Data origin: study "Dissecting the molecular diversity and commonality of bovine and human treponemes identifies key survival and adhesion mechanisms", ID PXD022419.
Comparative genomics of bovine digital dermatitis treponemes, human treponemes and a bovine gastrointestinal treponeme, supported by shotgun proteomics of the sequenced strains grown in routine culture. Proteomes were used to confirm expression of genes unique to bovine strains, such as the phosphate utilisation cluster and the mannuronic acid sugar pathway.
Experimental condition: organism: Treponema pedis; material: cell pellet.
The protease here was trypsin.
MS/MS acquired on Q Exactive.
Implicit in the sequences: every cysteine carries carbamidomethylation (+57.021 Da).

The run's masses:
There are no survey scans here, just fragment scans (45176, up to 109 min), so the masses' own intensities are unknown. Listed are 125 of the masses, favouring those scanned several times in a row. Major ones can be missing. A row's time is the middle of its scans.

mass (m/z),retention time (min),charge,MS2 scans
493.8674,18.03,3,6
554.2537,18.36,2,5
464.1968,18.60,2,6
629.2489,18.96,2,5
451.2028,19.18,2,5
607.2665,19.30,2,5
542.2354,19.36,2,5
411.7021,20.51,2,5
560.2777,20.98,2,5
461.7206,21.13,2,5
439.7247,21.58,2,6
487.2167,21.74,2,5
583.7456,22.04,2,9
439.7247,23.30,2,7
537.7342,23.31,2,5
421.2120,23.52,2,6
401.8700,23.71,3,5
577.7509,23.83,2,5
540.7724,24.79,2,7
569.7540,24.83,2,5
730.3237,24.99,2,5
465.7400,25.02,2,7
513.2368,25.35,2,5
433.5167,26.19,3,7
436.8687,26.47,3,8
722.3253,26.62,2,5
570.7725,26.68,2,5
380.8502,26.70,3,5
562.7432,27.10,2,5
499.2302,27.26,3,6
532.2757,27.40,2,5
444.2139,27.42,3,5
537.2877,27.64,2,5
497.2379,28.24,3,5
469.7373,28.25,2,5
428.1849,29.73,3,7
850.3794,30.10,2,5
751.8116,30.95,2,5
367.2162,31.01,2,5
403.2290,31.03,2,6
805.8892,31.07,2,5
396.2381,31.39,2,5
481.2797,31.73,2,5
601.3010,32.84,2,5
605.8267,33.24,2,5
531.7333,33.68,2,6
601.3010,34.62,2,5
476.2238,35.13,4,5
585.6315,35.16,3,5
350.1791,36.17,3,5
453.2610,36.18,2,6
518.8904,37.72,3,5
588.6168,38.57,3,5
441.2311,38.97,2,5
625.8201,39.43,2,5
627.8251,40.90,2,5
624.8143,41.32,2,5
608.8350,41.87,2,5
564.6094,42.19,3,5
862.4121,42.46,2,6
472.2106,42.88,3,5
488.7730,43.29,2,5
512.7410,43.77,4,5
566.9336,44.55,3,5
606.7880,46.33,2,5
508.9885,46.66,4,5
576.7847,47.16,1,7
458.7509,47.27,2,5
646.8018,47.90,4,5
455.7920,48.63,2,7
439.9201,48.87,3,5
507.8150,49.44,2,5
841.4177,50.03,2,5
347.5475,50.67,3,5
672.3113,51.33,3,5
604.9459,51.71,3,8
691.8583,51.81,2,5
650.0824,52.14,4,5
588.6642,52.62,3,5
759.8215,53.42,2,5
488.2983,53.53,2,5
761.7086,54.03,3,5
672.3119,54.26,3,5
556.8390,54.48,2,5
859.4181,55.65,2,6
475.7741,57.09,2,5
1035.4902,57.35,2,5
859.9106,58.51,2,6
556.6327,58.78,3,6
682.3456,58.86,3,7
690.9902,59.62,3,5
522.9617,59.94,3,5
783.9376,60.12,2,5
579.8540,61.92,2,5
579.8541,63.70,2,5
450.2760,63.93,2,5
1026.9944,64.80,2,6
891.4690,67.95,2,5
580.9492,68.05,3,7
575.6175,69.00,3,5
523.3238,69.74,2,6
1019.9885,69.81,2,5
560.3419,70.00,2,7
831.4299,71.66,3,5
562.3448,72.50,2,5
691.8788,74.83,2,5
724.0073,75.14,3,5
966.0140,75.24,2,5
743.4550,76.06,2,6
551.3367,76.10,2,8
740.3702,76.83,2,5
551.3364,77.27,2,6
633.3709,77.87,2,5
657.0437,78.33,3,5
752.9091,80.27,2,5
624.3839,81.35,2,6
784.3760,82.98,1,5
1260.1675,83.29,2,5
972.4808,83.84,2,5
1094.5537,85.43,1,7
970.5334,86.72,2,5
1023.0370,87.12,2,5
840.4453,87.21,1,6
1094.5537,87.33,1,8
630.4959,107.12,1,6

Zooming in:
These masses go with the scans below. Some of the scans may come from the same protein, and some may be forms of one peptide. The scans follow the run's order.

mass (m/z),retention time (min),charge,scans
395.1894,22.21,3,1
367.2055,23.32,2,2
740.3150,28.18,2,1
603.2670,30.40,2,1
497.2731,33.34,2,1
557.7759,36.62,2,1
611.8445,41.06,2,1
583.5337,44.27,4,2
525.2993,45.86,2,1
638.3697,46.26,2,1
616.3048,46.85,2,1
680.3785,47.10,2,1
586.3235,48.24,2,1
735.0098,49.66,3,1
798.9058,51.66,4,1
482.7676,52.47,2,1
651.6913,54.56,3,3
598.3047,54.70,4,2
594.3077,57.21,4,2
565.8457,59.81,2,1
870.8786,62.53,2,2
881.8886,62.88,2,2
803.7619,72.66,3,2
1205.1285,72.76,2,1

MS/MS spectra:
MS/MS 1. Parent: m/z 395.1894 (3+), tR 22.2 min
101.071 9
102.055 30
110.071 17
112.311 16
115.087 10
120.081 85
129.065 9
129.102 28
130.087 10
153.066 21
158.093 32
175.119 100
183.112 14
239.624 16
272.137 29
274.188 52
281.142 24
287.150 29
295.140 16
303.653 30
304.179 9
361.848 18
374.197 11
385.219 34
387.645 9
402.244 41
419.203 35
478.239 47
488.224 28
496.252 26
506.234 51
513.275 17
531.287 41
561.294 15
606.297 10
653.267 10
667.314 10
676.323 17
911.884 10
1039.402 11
Marked peaks:
ion	m/z
y1 +R	175.119
y2 +V	274.188
y3 +Q	402.244
y4 +E	531.287
b2 +FR	304.179
b3 +D	419.203
b4 +S	506.234
b5 +M(+15.99)	653.267
y1-NH3	158.093
y3-NH3	385.219
y4-H2O	513.275
b2-NH3	287.150
b4-H2O	488.224
a4	478.239
int. RD	272.137
immonium Q	101.071
immonium E	102.055
immonium F	120.081
First choice: FRDSM(+15.99)EQVR
Confidence: 99%

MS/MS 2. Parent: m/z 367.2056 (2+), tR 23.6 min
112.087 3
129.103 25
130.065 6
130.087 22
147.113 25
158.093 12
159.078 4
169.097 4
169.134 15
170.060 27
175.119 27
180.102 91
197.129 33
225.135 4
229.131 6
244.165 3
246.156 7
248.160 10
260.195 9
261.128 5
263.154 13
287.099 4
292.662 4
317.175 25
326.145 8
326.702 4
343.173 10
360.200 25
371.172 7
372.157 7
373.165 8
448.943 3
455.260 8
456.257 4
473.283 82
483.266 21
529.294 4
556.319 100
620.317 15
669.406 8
Marked peaks:
ion	m/z
y1 +R	175.119
y2 +A	246.156
y5 +GAV	473.283
y6 +M(+15.99)	620.317
b2 +IM(+15.99)	261.128
y1-NH3	158.093
y2-NH3	229.131
y5-NH3	456.257
y6-CH4SO	556.319
b2-CH4SO	197.129
b4-H2O	371.172
immonium R-NH3	112.087
First choice: IM(+15.99)GAVAR
Confidence: 75%
Close rivals: none of these (prob. 25%)

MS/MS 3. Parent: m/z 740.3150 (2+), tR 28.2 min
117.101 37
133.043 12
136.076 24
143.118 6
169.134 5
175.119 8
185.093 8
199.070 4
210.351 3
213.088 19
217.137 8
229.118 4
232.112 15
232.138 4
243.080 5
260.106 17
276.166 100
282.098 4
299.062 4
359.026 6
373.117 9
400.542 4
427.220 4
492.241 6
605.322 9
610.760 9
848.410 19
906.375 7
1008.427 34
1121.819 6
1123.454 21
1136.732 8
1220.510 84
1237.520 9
Marked peaks:
ion	m/z
y1 +R	175.119
y2 +T	276.166
y4 +TD	492.241
y5 +L	605.322
y8 +GGE	848.410
y9 +C	1008.427
y10 +D	1123.454
y11 +P	1220.510
y11++	610.760
b2 +VC	260.106
a2	232.112
int. PD-CO	185.093
int. PD	213.088
int. CPD	373.117
immonium C(cam)	133.043
First choice: VCPDCGGELTDTR
Confidence: 99%

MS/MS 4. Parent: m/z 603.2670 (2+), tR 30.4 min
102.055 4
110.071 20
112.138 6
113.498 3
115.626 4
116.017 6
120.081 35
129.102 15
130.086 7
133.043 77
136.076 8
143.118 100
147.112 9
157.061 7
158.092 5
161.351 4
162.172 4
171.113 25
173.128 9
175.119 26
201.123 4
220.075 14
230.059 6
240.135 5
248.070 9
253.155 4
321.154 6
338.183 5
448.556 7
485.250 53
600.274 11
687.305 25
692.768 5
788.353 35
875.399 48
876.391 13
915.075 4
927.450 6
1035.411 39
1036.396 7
Marked peaks:
ion	m/z
y1 +R	175.119
y2 +Y	338.183
y3 +F	485.250
y4 +D	600.274
y5 +S	687.305
y6 +T	788.353
y7 +S	875.399
y8 +C	1035.411
b2 +AV	171.113
y1-NH3	158.092
y2-NH3	321.154
a2	143.118
int. CS-CO	220.075
int. CS-H2O	230.059
int. CS	248.070
immonium F	120.081
immonium C(cam)	133.043
immonium Y	136.076
First choice: AVCSTSDFYR
Confidence: 99%

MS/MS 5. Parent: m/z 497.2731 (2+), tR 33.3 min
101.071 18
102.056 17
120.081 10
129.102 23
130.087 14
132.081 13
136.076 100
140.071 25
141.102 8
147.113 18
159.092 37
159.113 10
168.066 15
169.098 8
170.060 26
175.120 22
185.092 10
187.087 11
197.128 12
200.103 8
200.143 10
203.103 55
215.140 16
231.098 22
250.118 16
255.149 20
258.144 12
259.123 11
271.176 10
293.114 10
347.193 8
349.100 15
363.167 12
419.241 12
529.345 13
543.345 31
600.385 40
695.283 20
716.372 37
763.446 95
Marked peaks:
ion	m/z
y1 +R	175.120
y4 +QII	529.345
y5 +A	600.385
y6 +Y	763.446
b2 +TE	231.098
y2-NH3	271.176
a2	203.103
int. AQ	200.103
int. EY	293.114
int. YAQ	363.167
immonium Q	101.071
immonium E	102.056
immonium Y	136.076
First choice: TEYAQIIR
Confidence: 99%

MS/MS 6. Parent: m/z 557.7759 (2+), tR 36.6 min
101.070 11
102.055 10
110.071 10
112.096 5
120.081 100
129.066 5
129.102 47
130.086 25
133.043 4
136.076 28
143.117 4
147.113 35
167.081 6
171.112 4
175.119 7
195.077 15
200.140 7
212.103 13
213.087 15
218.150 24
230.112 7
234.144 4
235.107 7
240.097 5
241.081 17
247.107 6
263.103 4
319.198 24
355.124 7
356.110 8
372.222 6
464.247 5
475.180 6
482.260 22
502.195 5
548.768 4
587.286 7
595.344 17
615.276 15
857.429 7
Marked peaks:
ion	m/z
y1 +K	147.113
y2 +A	218.150
y3 +T	319.198
y4 +Y	482.260
y5 +L	595.344
y1-H2O	129.102
y1-NH3	130.086
y2-H2O	200.140
y4-H2O	464.247
b2-H2O	240.097
b2-NH3	241.081
b3-H2O	355.124
b3-NH3	356.110
b4-H2O	502.195
b5-H2O	615.276
a1	101.070
a2	230.112
parent-H2O++	548.768
int. DF-CO	235.107
int. DF	263.103
immonium E	102.055
immonium F	120.081
immonium Y	136.076
First choice: QEDFLYTAK
Confidence: 99%

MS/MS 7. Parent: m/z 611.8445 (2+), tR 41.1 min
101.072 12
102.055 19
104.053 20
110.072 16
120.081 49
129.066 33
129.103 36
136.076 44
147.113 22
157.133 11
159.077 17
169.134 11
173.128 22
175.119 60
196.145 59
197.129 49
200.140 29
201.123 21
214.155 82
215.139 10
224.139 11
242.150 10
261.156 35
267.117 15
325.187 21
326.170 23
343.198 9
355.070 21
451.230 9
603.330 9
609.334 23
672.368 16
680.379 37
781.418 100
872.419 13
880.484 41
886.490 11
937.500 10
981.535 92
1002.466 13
Marked peaks:
ion	m/z
y1 +R	175.119
y5	609.334
y6 +A	680.379
y7 +T	781.418
y8 +V	880.484
y9 +T	981.535
b2 +QI	242.150
b3 +T	343.198
b2-H2O	224.139
b3-H2O	325.187
b3-NH3	326.170
a1	101.072
a2	214.155
parent-NH3++	603.330
int. AS	159.077
int. TV-CO	173.128
int. IT-H2O	197.129
int. TV	201.123
int. IT	215.139
immonium Y	136.076
First choice: QITVTAASLYR
Confidence: 99%

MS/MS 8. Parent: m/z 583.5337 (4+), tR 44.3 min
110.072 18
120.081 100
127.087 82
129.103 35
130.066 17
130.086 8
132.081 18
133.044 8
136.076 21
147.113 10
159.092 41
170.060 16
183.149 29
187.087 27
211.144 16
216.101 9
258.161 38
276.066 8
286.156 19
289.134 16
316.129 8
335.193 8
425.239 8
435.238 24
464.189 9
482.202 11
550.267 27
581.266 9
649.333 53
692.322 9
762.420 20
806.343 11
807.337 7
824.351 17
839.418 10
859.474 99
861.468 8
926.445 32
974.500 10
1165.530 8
Marked peaks:
ion	m/z
y1 +K	147.113
y3 +CK	435.238
y4 +D	550.267
y5 +V	649.333
y6 +L	762.420
y7 +P	859.474
y8 +D	974.500
b2 +VW	286.156
y1-H2O	129.103
y1-NH3	130.086
a2	258.161
int. PL-CO	183.149
int. PL	211.144
int. DC	276.066
int. CK	289.134
int. WE	316.129
int. DPLV	425.239
immonium H	110.072
immonium F	120.081
immonium C(cam)	133.044
immonium W	159.092
First choice: VWEASGHVENFTDPLVDCKK
Confidence: 90%

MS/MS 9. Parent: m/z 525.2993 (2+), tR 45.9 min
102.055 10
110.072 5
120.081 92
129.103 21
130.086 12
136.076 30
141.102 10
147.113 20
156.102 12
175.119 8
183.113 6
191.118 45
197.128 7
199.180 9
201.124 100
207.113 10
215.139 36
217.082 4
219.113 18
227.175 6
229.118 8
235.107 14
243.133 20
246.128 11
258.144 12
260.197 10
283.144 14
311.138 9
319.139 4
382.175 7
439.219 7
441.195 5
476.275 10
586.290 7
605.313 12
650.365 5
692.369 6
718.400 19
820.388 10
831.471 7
Marked peaks:
ion	m/z
y1 +K	147.113
y2 +L	260.197
y4 +SE	476.275
y5 +E	605.313
y6 +I	718.400
b2 +AF	219.113
y1-H2O	129.103
y1-NH3	130.086
a2	191.118
immonium E	102.055
immonium F	120.081
First choice: AFIIESELK
Confidence: 99%

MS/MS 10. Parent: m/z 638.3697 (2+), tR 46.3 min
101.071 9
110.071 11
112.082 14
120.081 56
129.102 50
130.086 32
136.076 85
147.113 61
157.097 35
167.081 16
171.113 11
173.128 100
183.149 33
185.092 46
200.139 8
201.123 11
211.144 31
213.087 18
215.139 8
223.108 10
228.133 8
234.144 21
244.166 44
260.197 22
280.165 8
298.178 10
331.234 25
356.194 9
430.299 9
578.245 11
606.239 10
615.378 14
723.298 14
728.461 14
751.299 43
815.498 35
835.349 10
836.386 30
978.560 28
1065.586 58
Marked peaks:
ion	m/z
y1 +K	147.113
y2 +I	260.197
y3 +A	331.234
y4 +V	430.299
y6 +NA	615.378
y7 +I	728.461
y8 +S	815.498
y9 +Y	978.560
y10 +S	1065.586
b2 +LP	211.144
b3 +S	298.178
y1-H2O	129.102
y1-NH3	130.086
b3-H2O	280.165
a2	183.149
int. PS-CO	157.097
int. PS-H2O	167.081
int. AV	171.113
int. SI-CO	173.128
int. PS	185.092
int. IN-CO	200.139
int. SI	201.123
int. IN	228.133
int. NAVA	356.194
immonium Y	136.076
First choice: LPSYSINAVAIK
Confidence: 99%

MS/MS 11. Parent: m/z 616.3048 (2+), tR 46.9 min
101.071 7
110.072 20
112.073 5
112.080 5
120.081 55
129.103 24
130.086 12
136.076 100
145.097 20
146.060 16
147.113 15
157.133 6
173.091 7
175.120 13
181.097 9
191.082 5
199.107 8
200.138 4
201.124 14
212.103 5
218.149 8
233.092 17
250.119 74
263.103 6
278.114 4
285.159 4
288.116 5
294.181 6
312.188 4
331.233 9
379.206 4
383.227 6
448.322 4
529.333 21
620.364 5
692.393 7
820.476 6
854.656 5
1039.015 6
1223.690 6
Marked peaks:
ion	m/z
y1 +K	147.113
y2 +A	218.149
y3 +I	331.233
y5 +PT	529.333
y6 +Y	692.393
b2 +NY	278.114
y1-H2O	129.103
y1-NH3	130.086
y2-H2O	200.138
y2-NH3	201.124
a2	250.119
int. PT-H2O	181.097
int. PT	199.107
int. FD	263.103
int. PTIA	383.227
immonium F	120.081
immonium Y	136.076
First choice: NYFDYPTIAK
Confidence: 95%

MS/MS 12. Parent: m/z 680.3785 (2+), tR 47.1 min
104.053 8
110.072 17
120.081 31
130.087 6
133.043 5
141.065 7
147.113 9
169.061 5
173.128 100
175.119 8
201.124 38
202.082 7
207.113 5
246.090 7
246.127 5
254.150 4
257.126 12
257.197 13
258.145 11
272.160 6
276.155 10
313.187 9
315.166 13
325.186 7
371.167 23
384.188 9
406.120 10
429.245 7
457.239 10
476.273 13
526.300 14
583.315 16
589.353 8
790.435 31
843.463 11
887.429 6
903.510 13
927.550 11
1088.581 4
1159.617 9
Marked peaks:
ion	m/z
y1 +K	147.113
y2 +E	276.155
y4 +SI	476.273
y5 +I	589.353
y7 +SN	790.435
y8 +I	903.510
y10 +NA	1088.581
y11 +A	1159.617
b2 +SI	201.124
b3 +A	272.160
b5 +NA	457.239
y1-NH3	130.087
y2-H2O	258.145
b3-H2O	254.150
a2	173.128
int. SN	202.082
int. ANA	257.126
int. ISN	315.166
First choice: SIANAISNISIEK
Confidence: 99%
Apparently also in the isolation window: MNCIFLGPPGAGK (2+), giving b2 246.090, b3 406.120, y5 429.245, y6 526.300, y7 583.315

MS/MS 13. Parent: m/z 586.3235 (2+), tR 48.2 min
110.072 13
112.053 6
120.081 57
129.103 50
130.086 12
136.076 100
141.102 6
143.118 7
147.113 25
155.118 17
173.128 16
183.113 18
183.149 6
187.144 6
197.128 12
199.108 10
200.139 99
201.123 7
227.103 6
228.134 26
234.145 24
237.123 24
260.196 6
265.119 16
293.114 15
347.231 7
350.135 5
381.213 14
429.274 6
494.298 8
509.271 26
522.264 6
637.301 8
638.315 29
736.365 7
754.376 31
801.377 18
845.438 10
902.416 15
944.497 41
Marked peaks:
ion	m/z
y1 +K	147.113
y2 +L	260.196
y3 +S	347.231
y4 +F	494.298
y7 +YST	845.438
y8 +V	944.497
b2 +NI	228.134
y1-H2O	129.103
y1-NH3	130.086
a2	200.139
int. SL-CO	173.128
int. SL-H2O	183.113
int. SL	201.123
immonium F	120.081
immonium Y	136.076
First choice: NIVYSTFSLK
Confidence: 99%
Apparently also in the isolation window: KFYESVVTYEGAFSK (3+), giving y2 234.145, y3 381.213, y5 509.271, y6 638.315, b6 754.376, y7 801.377

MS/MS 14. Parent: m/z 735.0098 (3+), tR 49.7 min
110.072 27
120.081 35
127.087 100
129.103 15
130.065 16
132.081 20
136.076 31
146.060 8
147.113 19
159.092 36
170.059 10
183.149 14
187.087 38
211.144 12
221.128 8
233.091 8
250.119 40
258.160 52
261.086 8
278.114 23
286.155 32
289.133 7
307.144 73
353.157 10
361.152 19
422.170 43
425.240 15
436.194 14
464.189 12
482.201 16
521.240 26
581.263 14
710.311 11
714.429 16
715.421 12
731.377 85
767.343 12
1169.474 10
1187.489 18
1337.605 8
Compared with scan 8, the neutral mass is about 128.10 Da lighter. Shared peaks include scan 8's b2 and y1. Moved by the same mass: that scan's y3 to 307.144 (y2 here), y4 to 422.170 (y3 here), y5 to 521.240 (y4 here), y7 to 731.377 (y6 here).
Marked peaks:
ion	m/z
y1 +K	147.113
y2 +C	307.144
y3 +D	422.170
y4 +V	521.240
y6 +PL	731.377
y11	1337.605
b2 +VW	286.155
b7	767.343
y1-H2O	129.103
y2-H2O	289.133
a2	258.160
int. PL-CO	183.149
int. PL	211.144
int. ASGH	353.157
int. DPLV	425.240
immonium H	110.072
immonium F	120.081
immonium W	159.092
First choice: VWEASGHVENFTDPLVDCK
Confidence: 90%

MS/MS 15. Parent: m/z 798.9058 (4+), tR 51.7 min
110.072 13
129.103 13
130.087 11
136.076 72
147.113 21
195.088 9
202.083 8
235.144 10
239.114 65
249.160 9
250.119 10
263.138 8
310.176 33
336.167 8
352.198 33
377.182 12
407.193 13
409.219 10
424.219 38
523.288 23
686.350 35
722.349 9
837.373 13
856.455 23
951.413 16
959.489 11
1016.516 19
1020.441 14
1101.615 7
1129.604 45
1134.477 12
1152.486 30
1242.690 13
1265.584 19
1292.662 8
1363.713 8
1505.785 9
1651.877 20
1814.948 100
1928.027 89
Marked peaks:
ion	m/z
y1 +K	147.113
y2 +Y	310.176
y3 +N	424.219
y4 +V	523.288
y5 +Y	686.350
y7 +GI	856.455
y14	1651.877
y15 +Y	1814.948
y16 +I	1928.027
b2 +TH	239.114
b3 +I	352.198
b4 +G	409.219
b7 +PTD	722.349
b8 +D	837.373
b9 +N	951.413
b11 +SN	1152.486
b12 +L	1265.584
y1-H2O	129.103
y1-NH3	130.087
y3-NH3	407.193
b10-H2O	1020.441
b11-H2O	1134.477
int. NS	202.083
int. YV-CO	235.144
int. YV	263.138
int. YVN	377.182
immonium H	110.072
immonium Y	136.076
First choice: THIGPTDDNSNLIYLRPETAQGIYVNYK
Confidence: 99%

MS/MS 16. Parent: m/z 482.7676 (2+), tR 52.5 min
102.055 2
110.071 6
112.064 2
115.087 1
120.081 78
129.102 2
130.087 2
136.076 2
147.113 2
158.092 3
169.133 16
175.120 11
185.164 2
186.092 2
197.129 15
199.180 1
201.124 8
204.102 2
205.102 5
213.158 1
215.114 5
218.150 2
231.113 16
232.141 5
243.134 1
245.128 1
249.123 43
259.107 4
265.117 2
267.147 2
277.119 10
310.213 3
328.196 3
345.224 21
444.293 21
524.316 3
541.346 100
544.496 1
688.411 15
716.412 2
Marked peaks:
ion	m/z
y1 +R	175.120
y2 +G	232.141
y3 +I	345.224
y4 +V	444.293
y5 +P	541.346
y6 +F	688.411
b2 +EF	277.119
y1-NH3	158.092
y2-NH3	215.114
y3-NH3	328.196
y5-NH3	524.316
b2-H2O	259.107
a1	102.055
a2	249.123
int. PV-CO	169.133
int. VI-CO	185.164
int. PV	197.129
int. VI	213.158
int. FP	245.128
int. PVI	310.213
immonium F	120.081
First choice: EFFPVIGR
Confidence: 99%

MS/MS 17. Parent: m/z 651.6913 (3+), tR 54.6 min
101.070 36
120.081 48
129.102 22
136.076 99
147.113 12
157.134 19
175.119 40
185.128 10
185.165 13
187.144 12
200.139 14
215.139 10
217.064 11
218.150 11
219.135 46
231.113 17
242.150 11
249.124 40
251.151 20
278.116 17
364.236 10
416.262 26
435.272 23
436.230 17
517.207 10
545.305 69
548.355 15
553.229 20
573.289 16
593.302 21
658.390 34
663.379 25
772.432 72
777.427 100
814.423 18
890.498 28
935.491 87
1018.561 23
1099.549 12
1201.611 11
Marked peaks:
ion	m/z
y1 +R	175.119
y3 +QI	416.262
y4 +E	545.305
y5 +I	658.390
y6 +N	772.432
y7 +Y	935.491
b2 +AI	185.128
b4 +IH	435.272
b5 +L	548.355
b6 +D	663.379
b7 +N	777.427
b9 +LQ	1018.561
a2	157.134
int. LQ	242.150
int. IH	251.151
int. YN	278.116
int. IIH	364.236
immonium Q	101.070
immonium Y	136.076
First choice: AIIHLDNLQYNIEQIR
Confidence: 99%

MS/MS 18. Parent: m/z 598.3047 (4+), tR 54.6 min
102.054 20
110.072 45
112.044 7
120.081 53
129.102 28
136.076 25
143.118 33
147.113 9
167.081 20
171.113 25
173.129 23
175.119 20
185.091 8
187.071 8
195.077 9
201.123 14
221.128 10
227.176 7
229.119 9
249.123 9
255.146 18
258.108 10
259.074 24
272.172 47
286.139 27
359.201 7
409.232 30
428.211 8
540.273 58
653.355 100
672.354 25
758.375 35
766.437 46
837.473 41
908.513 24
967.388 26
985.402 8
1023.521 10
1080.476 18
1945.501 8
Marked peaks:
ion	m/z
y1 +R	175.119
y2 +P	272.172
y3 +H	409.232
y4 +M	540.273
y5 +L	653.355
y6 +I	766.437
y7 +A	837.473
y8 +A	908.513
b8	985.402
y2-NH3	255.146
b2-H2O	259.074
b8-H2O	967.388
b9-H2O	1080.476
a1	102.054
int. GL-CO	143.118
int. GL	171.113
int. DA	187.071
int. LD-CO	201.123
int. IL	227.176
int. LD	229.119
int. DAA	258.108
int. GLD	286.139
immonium H	110.072
First choice: EM(+15.99)TQLHDNIVGLDAAILMHPR
Confidence: 99%

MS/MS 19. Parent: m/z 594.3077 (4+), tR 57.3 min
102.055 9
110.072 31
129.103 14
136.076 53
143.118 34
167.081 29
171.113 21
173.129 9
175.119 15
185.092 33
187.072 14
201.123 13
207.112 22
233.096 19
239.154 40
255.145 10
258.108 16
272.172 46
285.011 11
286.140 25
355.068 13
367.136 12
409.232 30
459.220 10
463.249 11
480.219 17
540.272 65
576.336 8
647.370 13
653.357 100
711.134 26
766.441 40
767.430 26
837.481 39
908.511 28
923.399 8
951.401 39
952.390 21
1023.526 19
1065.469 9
Relative to scan 18, the neutral mass is about 15.99 Da lighter. The peaks in common include scan 18's y1, y2, y3, y4, y5, y6, y7 and y8.
Marked peaks:
ion	m/z
y1 +R	175.119
y2 +P	272.172
y3 +H	409.232
y4 +M	540.272
y5 +L	653.357
y6 +I	766.441
y7 +A	837.481
y8 +A	908.511
y2-NH3	255.145
b8-H2O	951.401
b8-NH3	952.390
b9-NH3	1065.469
a1	102.055
a2	233.096
int. GL-CO	143.118
int. GL	171.113
int. DA	187.072
int. DAA	258.108
int. GLD	286.140
int. HDN	367.136
int. LHDN	480.219
immonium H	110.072
First choice: EMTQLHDNIVGLDAAILMHPR
Confidence: 90%

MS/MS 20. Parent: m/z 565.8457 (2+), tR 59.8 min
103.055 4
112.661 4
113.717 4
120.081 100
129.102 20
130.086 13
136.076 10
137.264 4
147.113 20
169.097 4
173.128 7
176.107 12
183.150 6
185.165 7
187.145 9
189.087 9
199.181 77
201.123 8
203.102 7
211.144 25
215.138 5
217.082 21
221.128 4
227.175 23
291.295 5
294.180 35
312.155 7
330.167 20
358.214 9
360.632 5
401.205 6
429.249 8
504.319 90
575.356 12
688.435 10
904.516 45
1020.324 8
Marked peaks:
ion	m/z
y1 +K	147.113
y2 +F	294.180
y4 +PL	504.319
y5 +A	575.356
y6 +L	688.435
y8 +SE	904.516
b2 +IL	227.175
y1-H2O	129.102
y1-NH3	130.086
a2	199.181
int. AP	169.097
int. LS-CO	173.128
int. PL-CO	183.150
int. SE-CO	189.087
int. LS	201.123
int. PL	211.144
int. SE	217.082
int. LSE-H2O	312.155
int. LSE	330.167
int. PLF	358.214
int. SELA	401.205
int. APLF	429.249
immonium F	120.081
First choice: ILSELAPLFK
Confidence: 99%

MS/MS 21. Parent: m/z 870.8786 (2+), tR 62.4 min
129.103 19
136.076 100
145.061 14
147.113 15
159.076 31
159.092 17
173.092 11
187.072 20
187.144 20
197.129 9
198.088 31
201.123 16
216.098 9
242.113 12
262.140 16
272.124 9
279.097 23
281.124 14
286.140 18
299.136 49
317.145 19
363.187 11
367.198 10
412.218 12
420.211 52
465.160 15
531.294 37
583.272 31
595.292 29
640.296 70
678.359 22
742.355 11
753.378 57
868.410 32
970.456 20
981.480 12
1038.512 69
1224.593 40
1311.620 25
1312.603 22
Marked peaks:
ion	m/z
y1 +K	147.113
y5	595.292
y6 +F	742.355
b2 +DA	187.072
b4 +YD	465.160
y1-H2O	129.103
y5-CH4SO	531.294
y6-CH4SO	678.359
a2	159.076
immonium Y	136.076
First choice: DAYDIEYEFPM(+15.99)GFK
Confidence: 90%
Apparently also in the isolation window: GSATLSWGIDLGYGTDK (2+), giving b2 145.061, b3 216.098, y2 262.140, b4 317.145, y3 363.187, y4 420.211, y5 583.272, y6 640.296, y7 753.378, y8 868.410, y10 1038.512, y11 1224.593, y12 1311.620

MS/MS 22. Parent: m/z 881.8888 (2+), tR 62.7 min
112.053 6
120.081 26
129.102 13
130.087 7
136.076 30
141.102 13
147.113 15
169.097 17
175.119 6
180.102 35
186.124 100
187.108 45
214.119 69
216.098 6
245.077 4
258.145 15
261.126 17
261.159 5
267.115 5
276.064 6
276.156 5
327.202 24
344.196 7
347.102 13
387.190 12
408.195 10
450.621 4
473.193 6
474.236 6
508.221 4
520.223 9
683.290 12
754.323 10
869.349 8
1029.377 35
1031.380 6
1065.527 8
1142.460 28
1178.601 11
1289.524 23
Marked peaks:
ion	m/z
y1 +K	147.113
y2 +E	276.156
y4 +DE	520.223
y5 +Y	683.290
y6 +A	754.323
y7 +D	869.349
y8 +C	1029.377
y9 +I	1142.460
y10 +F	1289.524
b2 +NV	214.119
b3 +L	327.202
b4 +M(+15.99)	474.236
y1-H2O	129.102
y1-NH3	130.087
y2-H2O	258.145
y3-H2O	387.190
a2	186.124
int. DE	245.077
int. LM(+15.99)	261.126
int. FI	261.159
int. CD	276.064
int. CDA	347.102
int. LM(+15.99)F	408.195
immonium F	120.081
immonium Y	136.076
First choice: NVLM(+15.99)FICDAYDEEK
Confidence: 99%

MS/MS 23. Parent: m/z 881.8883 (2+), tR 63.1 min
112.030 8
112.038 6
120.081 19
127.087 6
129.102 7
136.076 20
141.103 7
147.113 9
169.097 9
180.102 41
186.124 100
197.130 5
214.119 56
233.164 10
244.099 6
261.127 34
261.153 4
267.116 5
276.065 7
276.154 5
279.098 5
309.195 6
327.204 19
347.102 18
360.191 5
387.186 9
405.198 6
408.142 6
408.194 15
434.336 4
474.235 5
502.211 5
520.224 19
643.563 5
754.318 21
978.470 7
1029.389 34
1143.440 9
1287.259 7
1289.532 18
Same precursor as scan 22 and at about the same time. Shared peaks include that scan's b3, b4, y1, y2, y4, y6, y8 and y10.
Marked peaks:
ion	m/z
y1 +K	147.113
y2 +E	276.154
y3 +E	405.198
y4 +D	520.224
y6 +AY	754.318
y8 +CD	1029.389
y10 +FI	1289.532
b2 +NV	214.119
b3 +L	327.204
b4 +M(+15.99)	474.235
y1-H2O	129.102
y3-H2O	387.186
y4-H2O	502.211
b3-H2O	309.195
a2	186.124
int. LM(+15.99)	261.127
int. CD	276.065
int. YD	279.098
int. CDA	347.102
int. YDE	408.142
int. LM(+15.99)F	408.194
immonium F	120.081
immonium Y	136.076
First choice: NVLM(+15.99)FICDAYDEEK
Confidence: 99%

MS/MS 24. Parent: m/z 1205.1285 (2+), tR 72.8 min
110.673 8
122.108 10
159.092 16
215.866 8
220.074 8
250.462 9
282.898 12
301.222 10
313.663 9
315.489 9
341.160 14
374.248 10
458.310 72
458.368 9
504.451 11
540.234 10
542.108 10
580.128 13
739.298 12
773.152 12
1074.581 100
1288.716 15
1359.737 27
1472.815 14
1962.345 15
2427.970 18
Marked peaks:
ion	m/z
y4	458.310
y10	1074.581
y12 +TL	1288.716
y13 +A	1359.737
b3-H2O	341.160
immonium W	159.092
First choice: WTAENATYIATLPIGYADGLIR
Confidence: 60%
Close rivals: none of these (prob. 40%)

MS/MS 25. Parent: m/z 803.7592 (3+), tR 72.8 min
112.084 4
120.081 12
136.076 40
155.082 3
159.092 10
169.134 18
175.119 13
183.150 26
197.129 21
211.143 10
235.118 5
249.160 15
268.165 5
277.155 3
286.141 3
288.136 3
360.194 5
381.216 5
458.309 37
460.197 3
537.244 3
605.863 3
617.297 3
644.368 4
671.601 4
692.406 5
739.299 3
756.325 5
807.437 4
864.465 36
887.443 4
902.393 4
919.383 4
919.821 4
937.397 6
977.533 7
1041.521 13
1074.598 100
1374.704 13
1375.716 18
Marked peaks:
ion	m/z
y1 +R	175.119
y4 +GLI	458.309
y6 +AD	644.368
y7 +Y	807.437
y8 +G	864.465
y9 +I	977.533
y10 +P	1074.598
b2 +WT	288.136
b8	937.397
b7-H2O	756.325
b8-H2O	919.383
int. LP-CO	183.150
int. LP	211.143
int. YI-CO	249.160
int. PIG	268.165
int. YI	277.155
int. DGL	286.141
int. PIGYAD	617.297
immonium Y	136.076
immonium W	159.092
First choice: WTAENATYIATLPIGYADGLIR
Confidence: 90%

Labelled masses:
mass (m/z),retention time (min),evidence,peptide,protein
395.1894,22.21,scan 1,FRDSM(+15.99)EQVR,glyQS
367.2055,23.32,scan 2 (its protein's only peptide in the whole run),IM(+15.99)GAVAR (uncertain),"Pyruvate kinase (A0AA87NN21), if the peptide is right (rests on one peptide)"
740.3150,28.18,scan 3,VCPDCGGELTDTR,a variant or close relative of glyQS
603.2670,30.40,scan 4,AVCSTSDFYR,Aldehyde oxidase and xanthine dehydrogenase (S5ZTZ1)
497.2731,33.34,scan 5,TEYAQIIR,Aldehyde oxidase and xanthine dehydrogenase (S5ZTZ1)
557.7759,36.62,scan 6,QEDFLYTAK,Aldehyde oxidase and xanthine dehydrogenase (S5ZTZ1)
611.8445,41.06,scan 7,QITVTAASLYR,Aldehyde oxidase and xanthine dehydrogenase (S5ZTZ1)
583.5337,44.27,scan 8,VWEASGHVENFTDPLVDCKK,glyQS
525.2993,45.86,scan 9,AFIIESELK,Aldehyde oxidase and xanthine dehydrogenase (S5ZTZ1)
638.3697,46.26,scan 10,LPSYSINAVAIK,Aldehyde oxidase and xanthine dehydrogenase (S5ZTZ1)
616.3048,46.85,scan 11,NYFDYPTIAK,Aldehyde oxidase and xanthine dehydrogenase (S5ZTZ1)
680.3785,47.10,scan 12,SIANAISNISIEK,Aldehyde oxidase and xanthine dehydrogenase (S5ZTZ1)
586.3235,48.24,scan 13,NIVYSTFSLK,Aldehyde oxidase and xanthine dehydrogenase (S5ZTZ1)
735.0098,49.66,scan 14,VWEASGHVENFTDPLVDCK,glyQS
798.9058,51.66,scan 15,THIGPTDDNSNLIYLRPETAQGIYVNYK,glyQS
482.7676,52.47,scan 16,EFFPVIGR,alr
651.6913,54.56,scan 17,AIIHLDNLQYNIEQIR,alr
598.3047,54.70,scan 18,EM(+15.99)TQLHDNIVGLDAAILMHPR,a variant or close relative of glyQS
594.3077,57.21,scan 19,EMTQLHDNIVGLDAAILMHPR,a variant or close relative of glyQS
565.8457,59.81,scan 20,ILSELAPLFK,Aldehyde oxidase and xanthine dehydrogenase (S5ZTZ1)
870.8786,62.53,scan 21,DAYDIEYEFPM(+15.99)GFK,glyQS
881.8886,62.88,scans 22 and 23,NVLM(+15.99)FICDAYDEEK,a variant or close relative of glyQS
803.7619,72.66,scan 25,WTAENATYIATLPIGYADGLIR,alr
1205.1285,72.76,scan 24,WTAENATYIATLPIGYADGLIR (uncertain),"alr, if the peptide is right"

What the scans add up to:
- Scans 1, 3, 8, 14, 15, 18, 19, 21, 22 and 23: 8 peptides of Glycine--tRNA ligase (glyQS, A0AA87NR43, Treponema medium) or of its close relatives.
- Scans 4, 5, 6, 7, 9, 10, 11, 12, 13 and 20: 10 peptides of Aldehyde oxidase and xanthine dehydrogenase (TPE_1114, S5ZTZ1, Treponema pedis). These scans cover residues 14-21, 87-96, 117-126, 143-152, 243-251, 293-315, 384-393, 598-610 and 634-642 of its 695 residues.
- Scans 16, 17 and 25: 3 peptides of Alanine racemase (alr, S5ZX28, Treponema pedis). These scans cover residues 6-21, 269-290 and 303-310 of its 379 residues. Scan 24 may belong here too.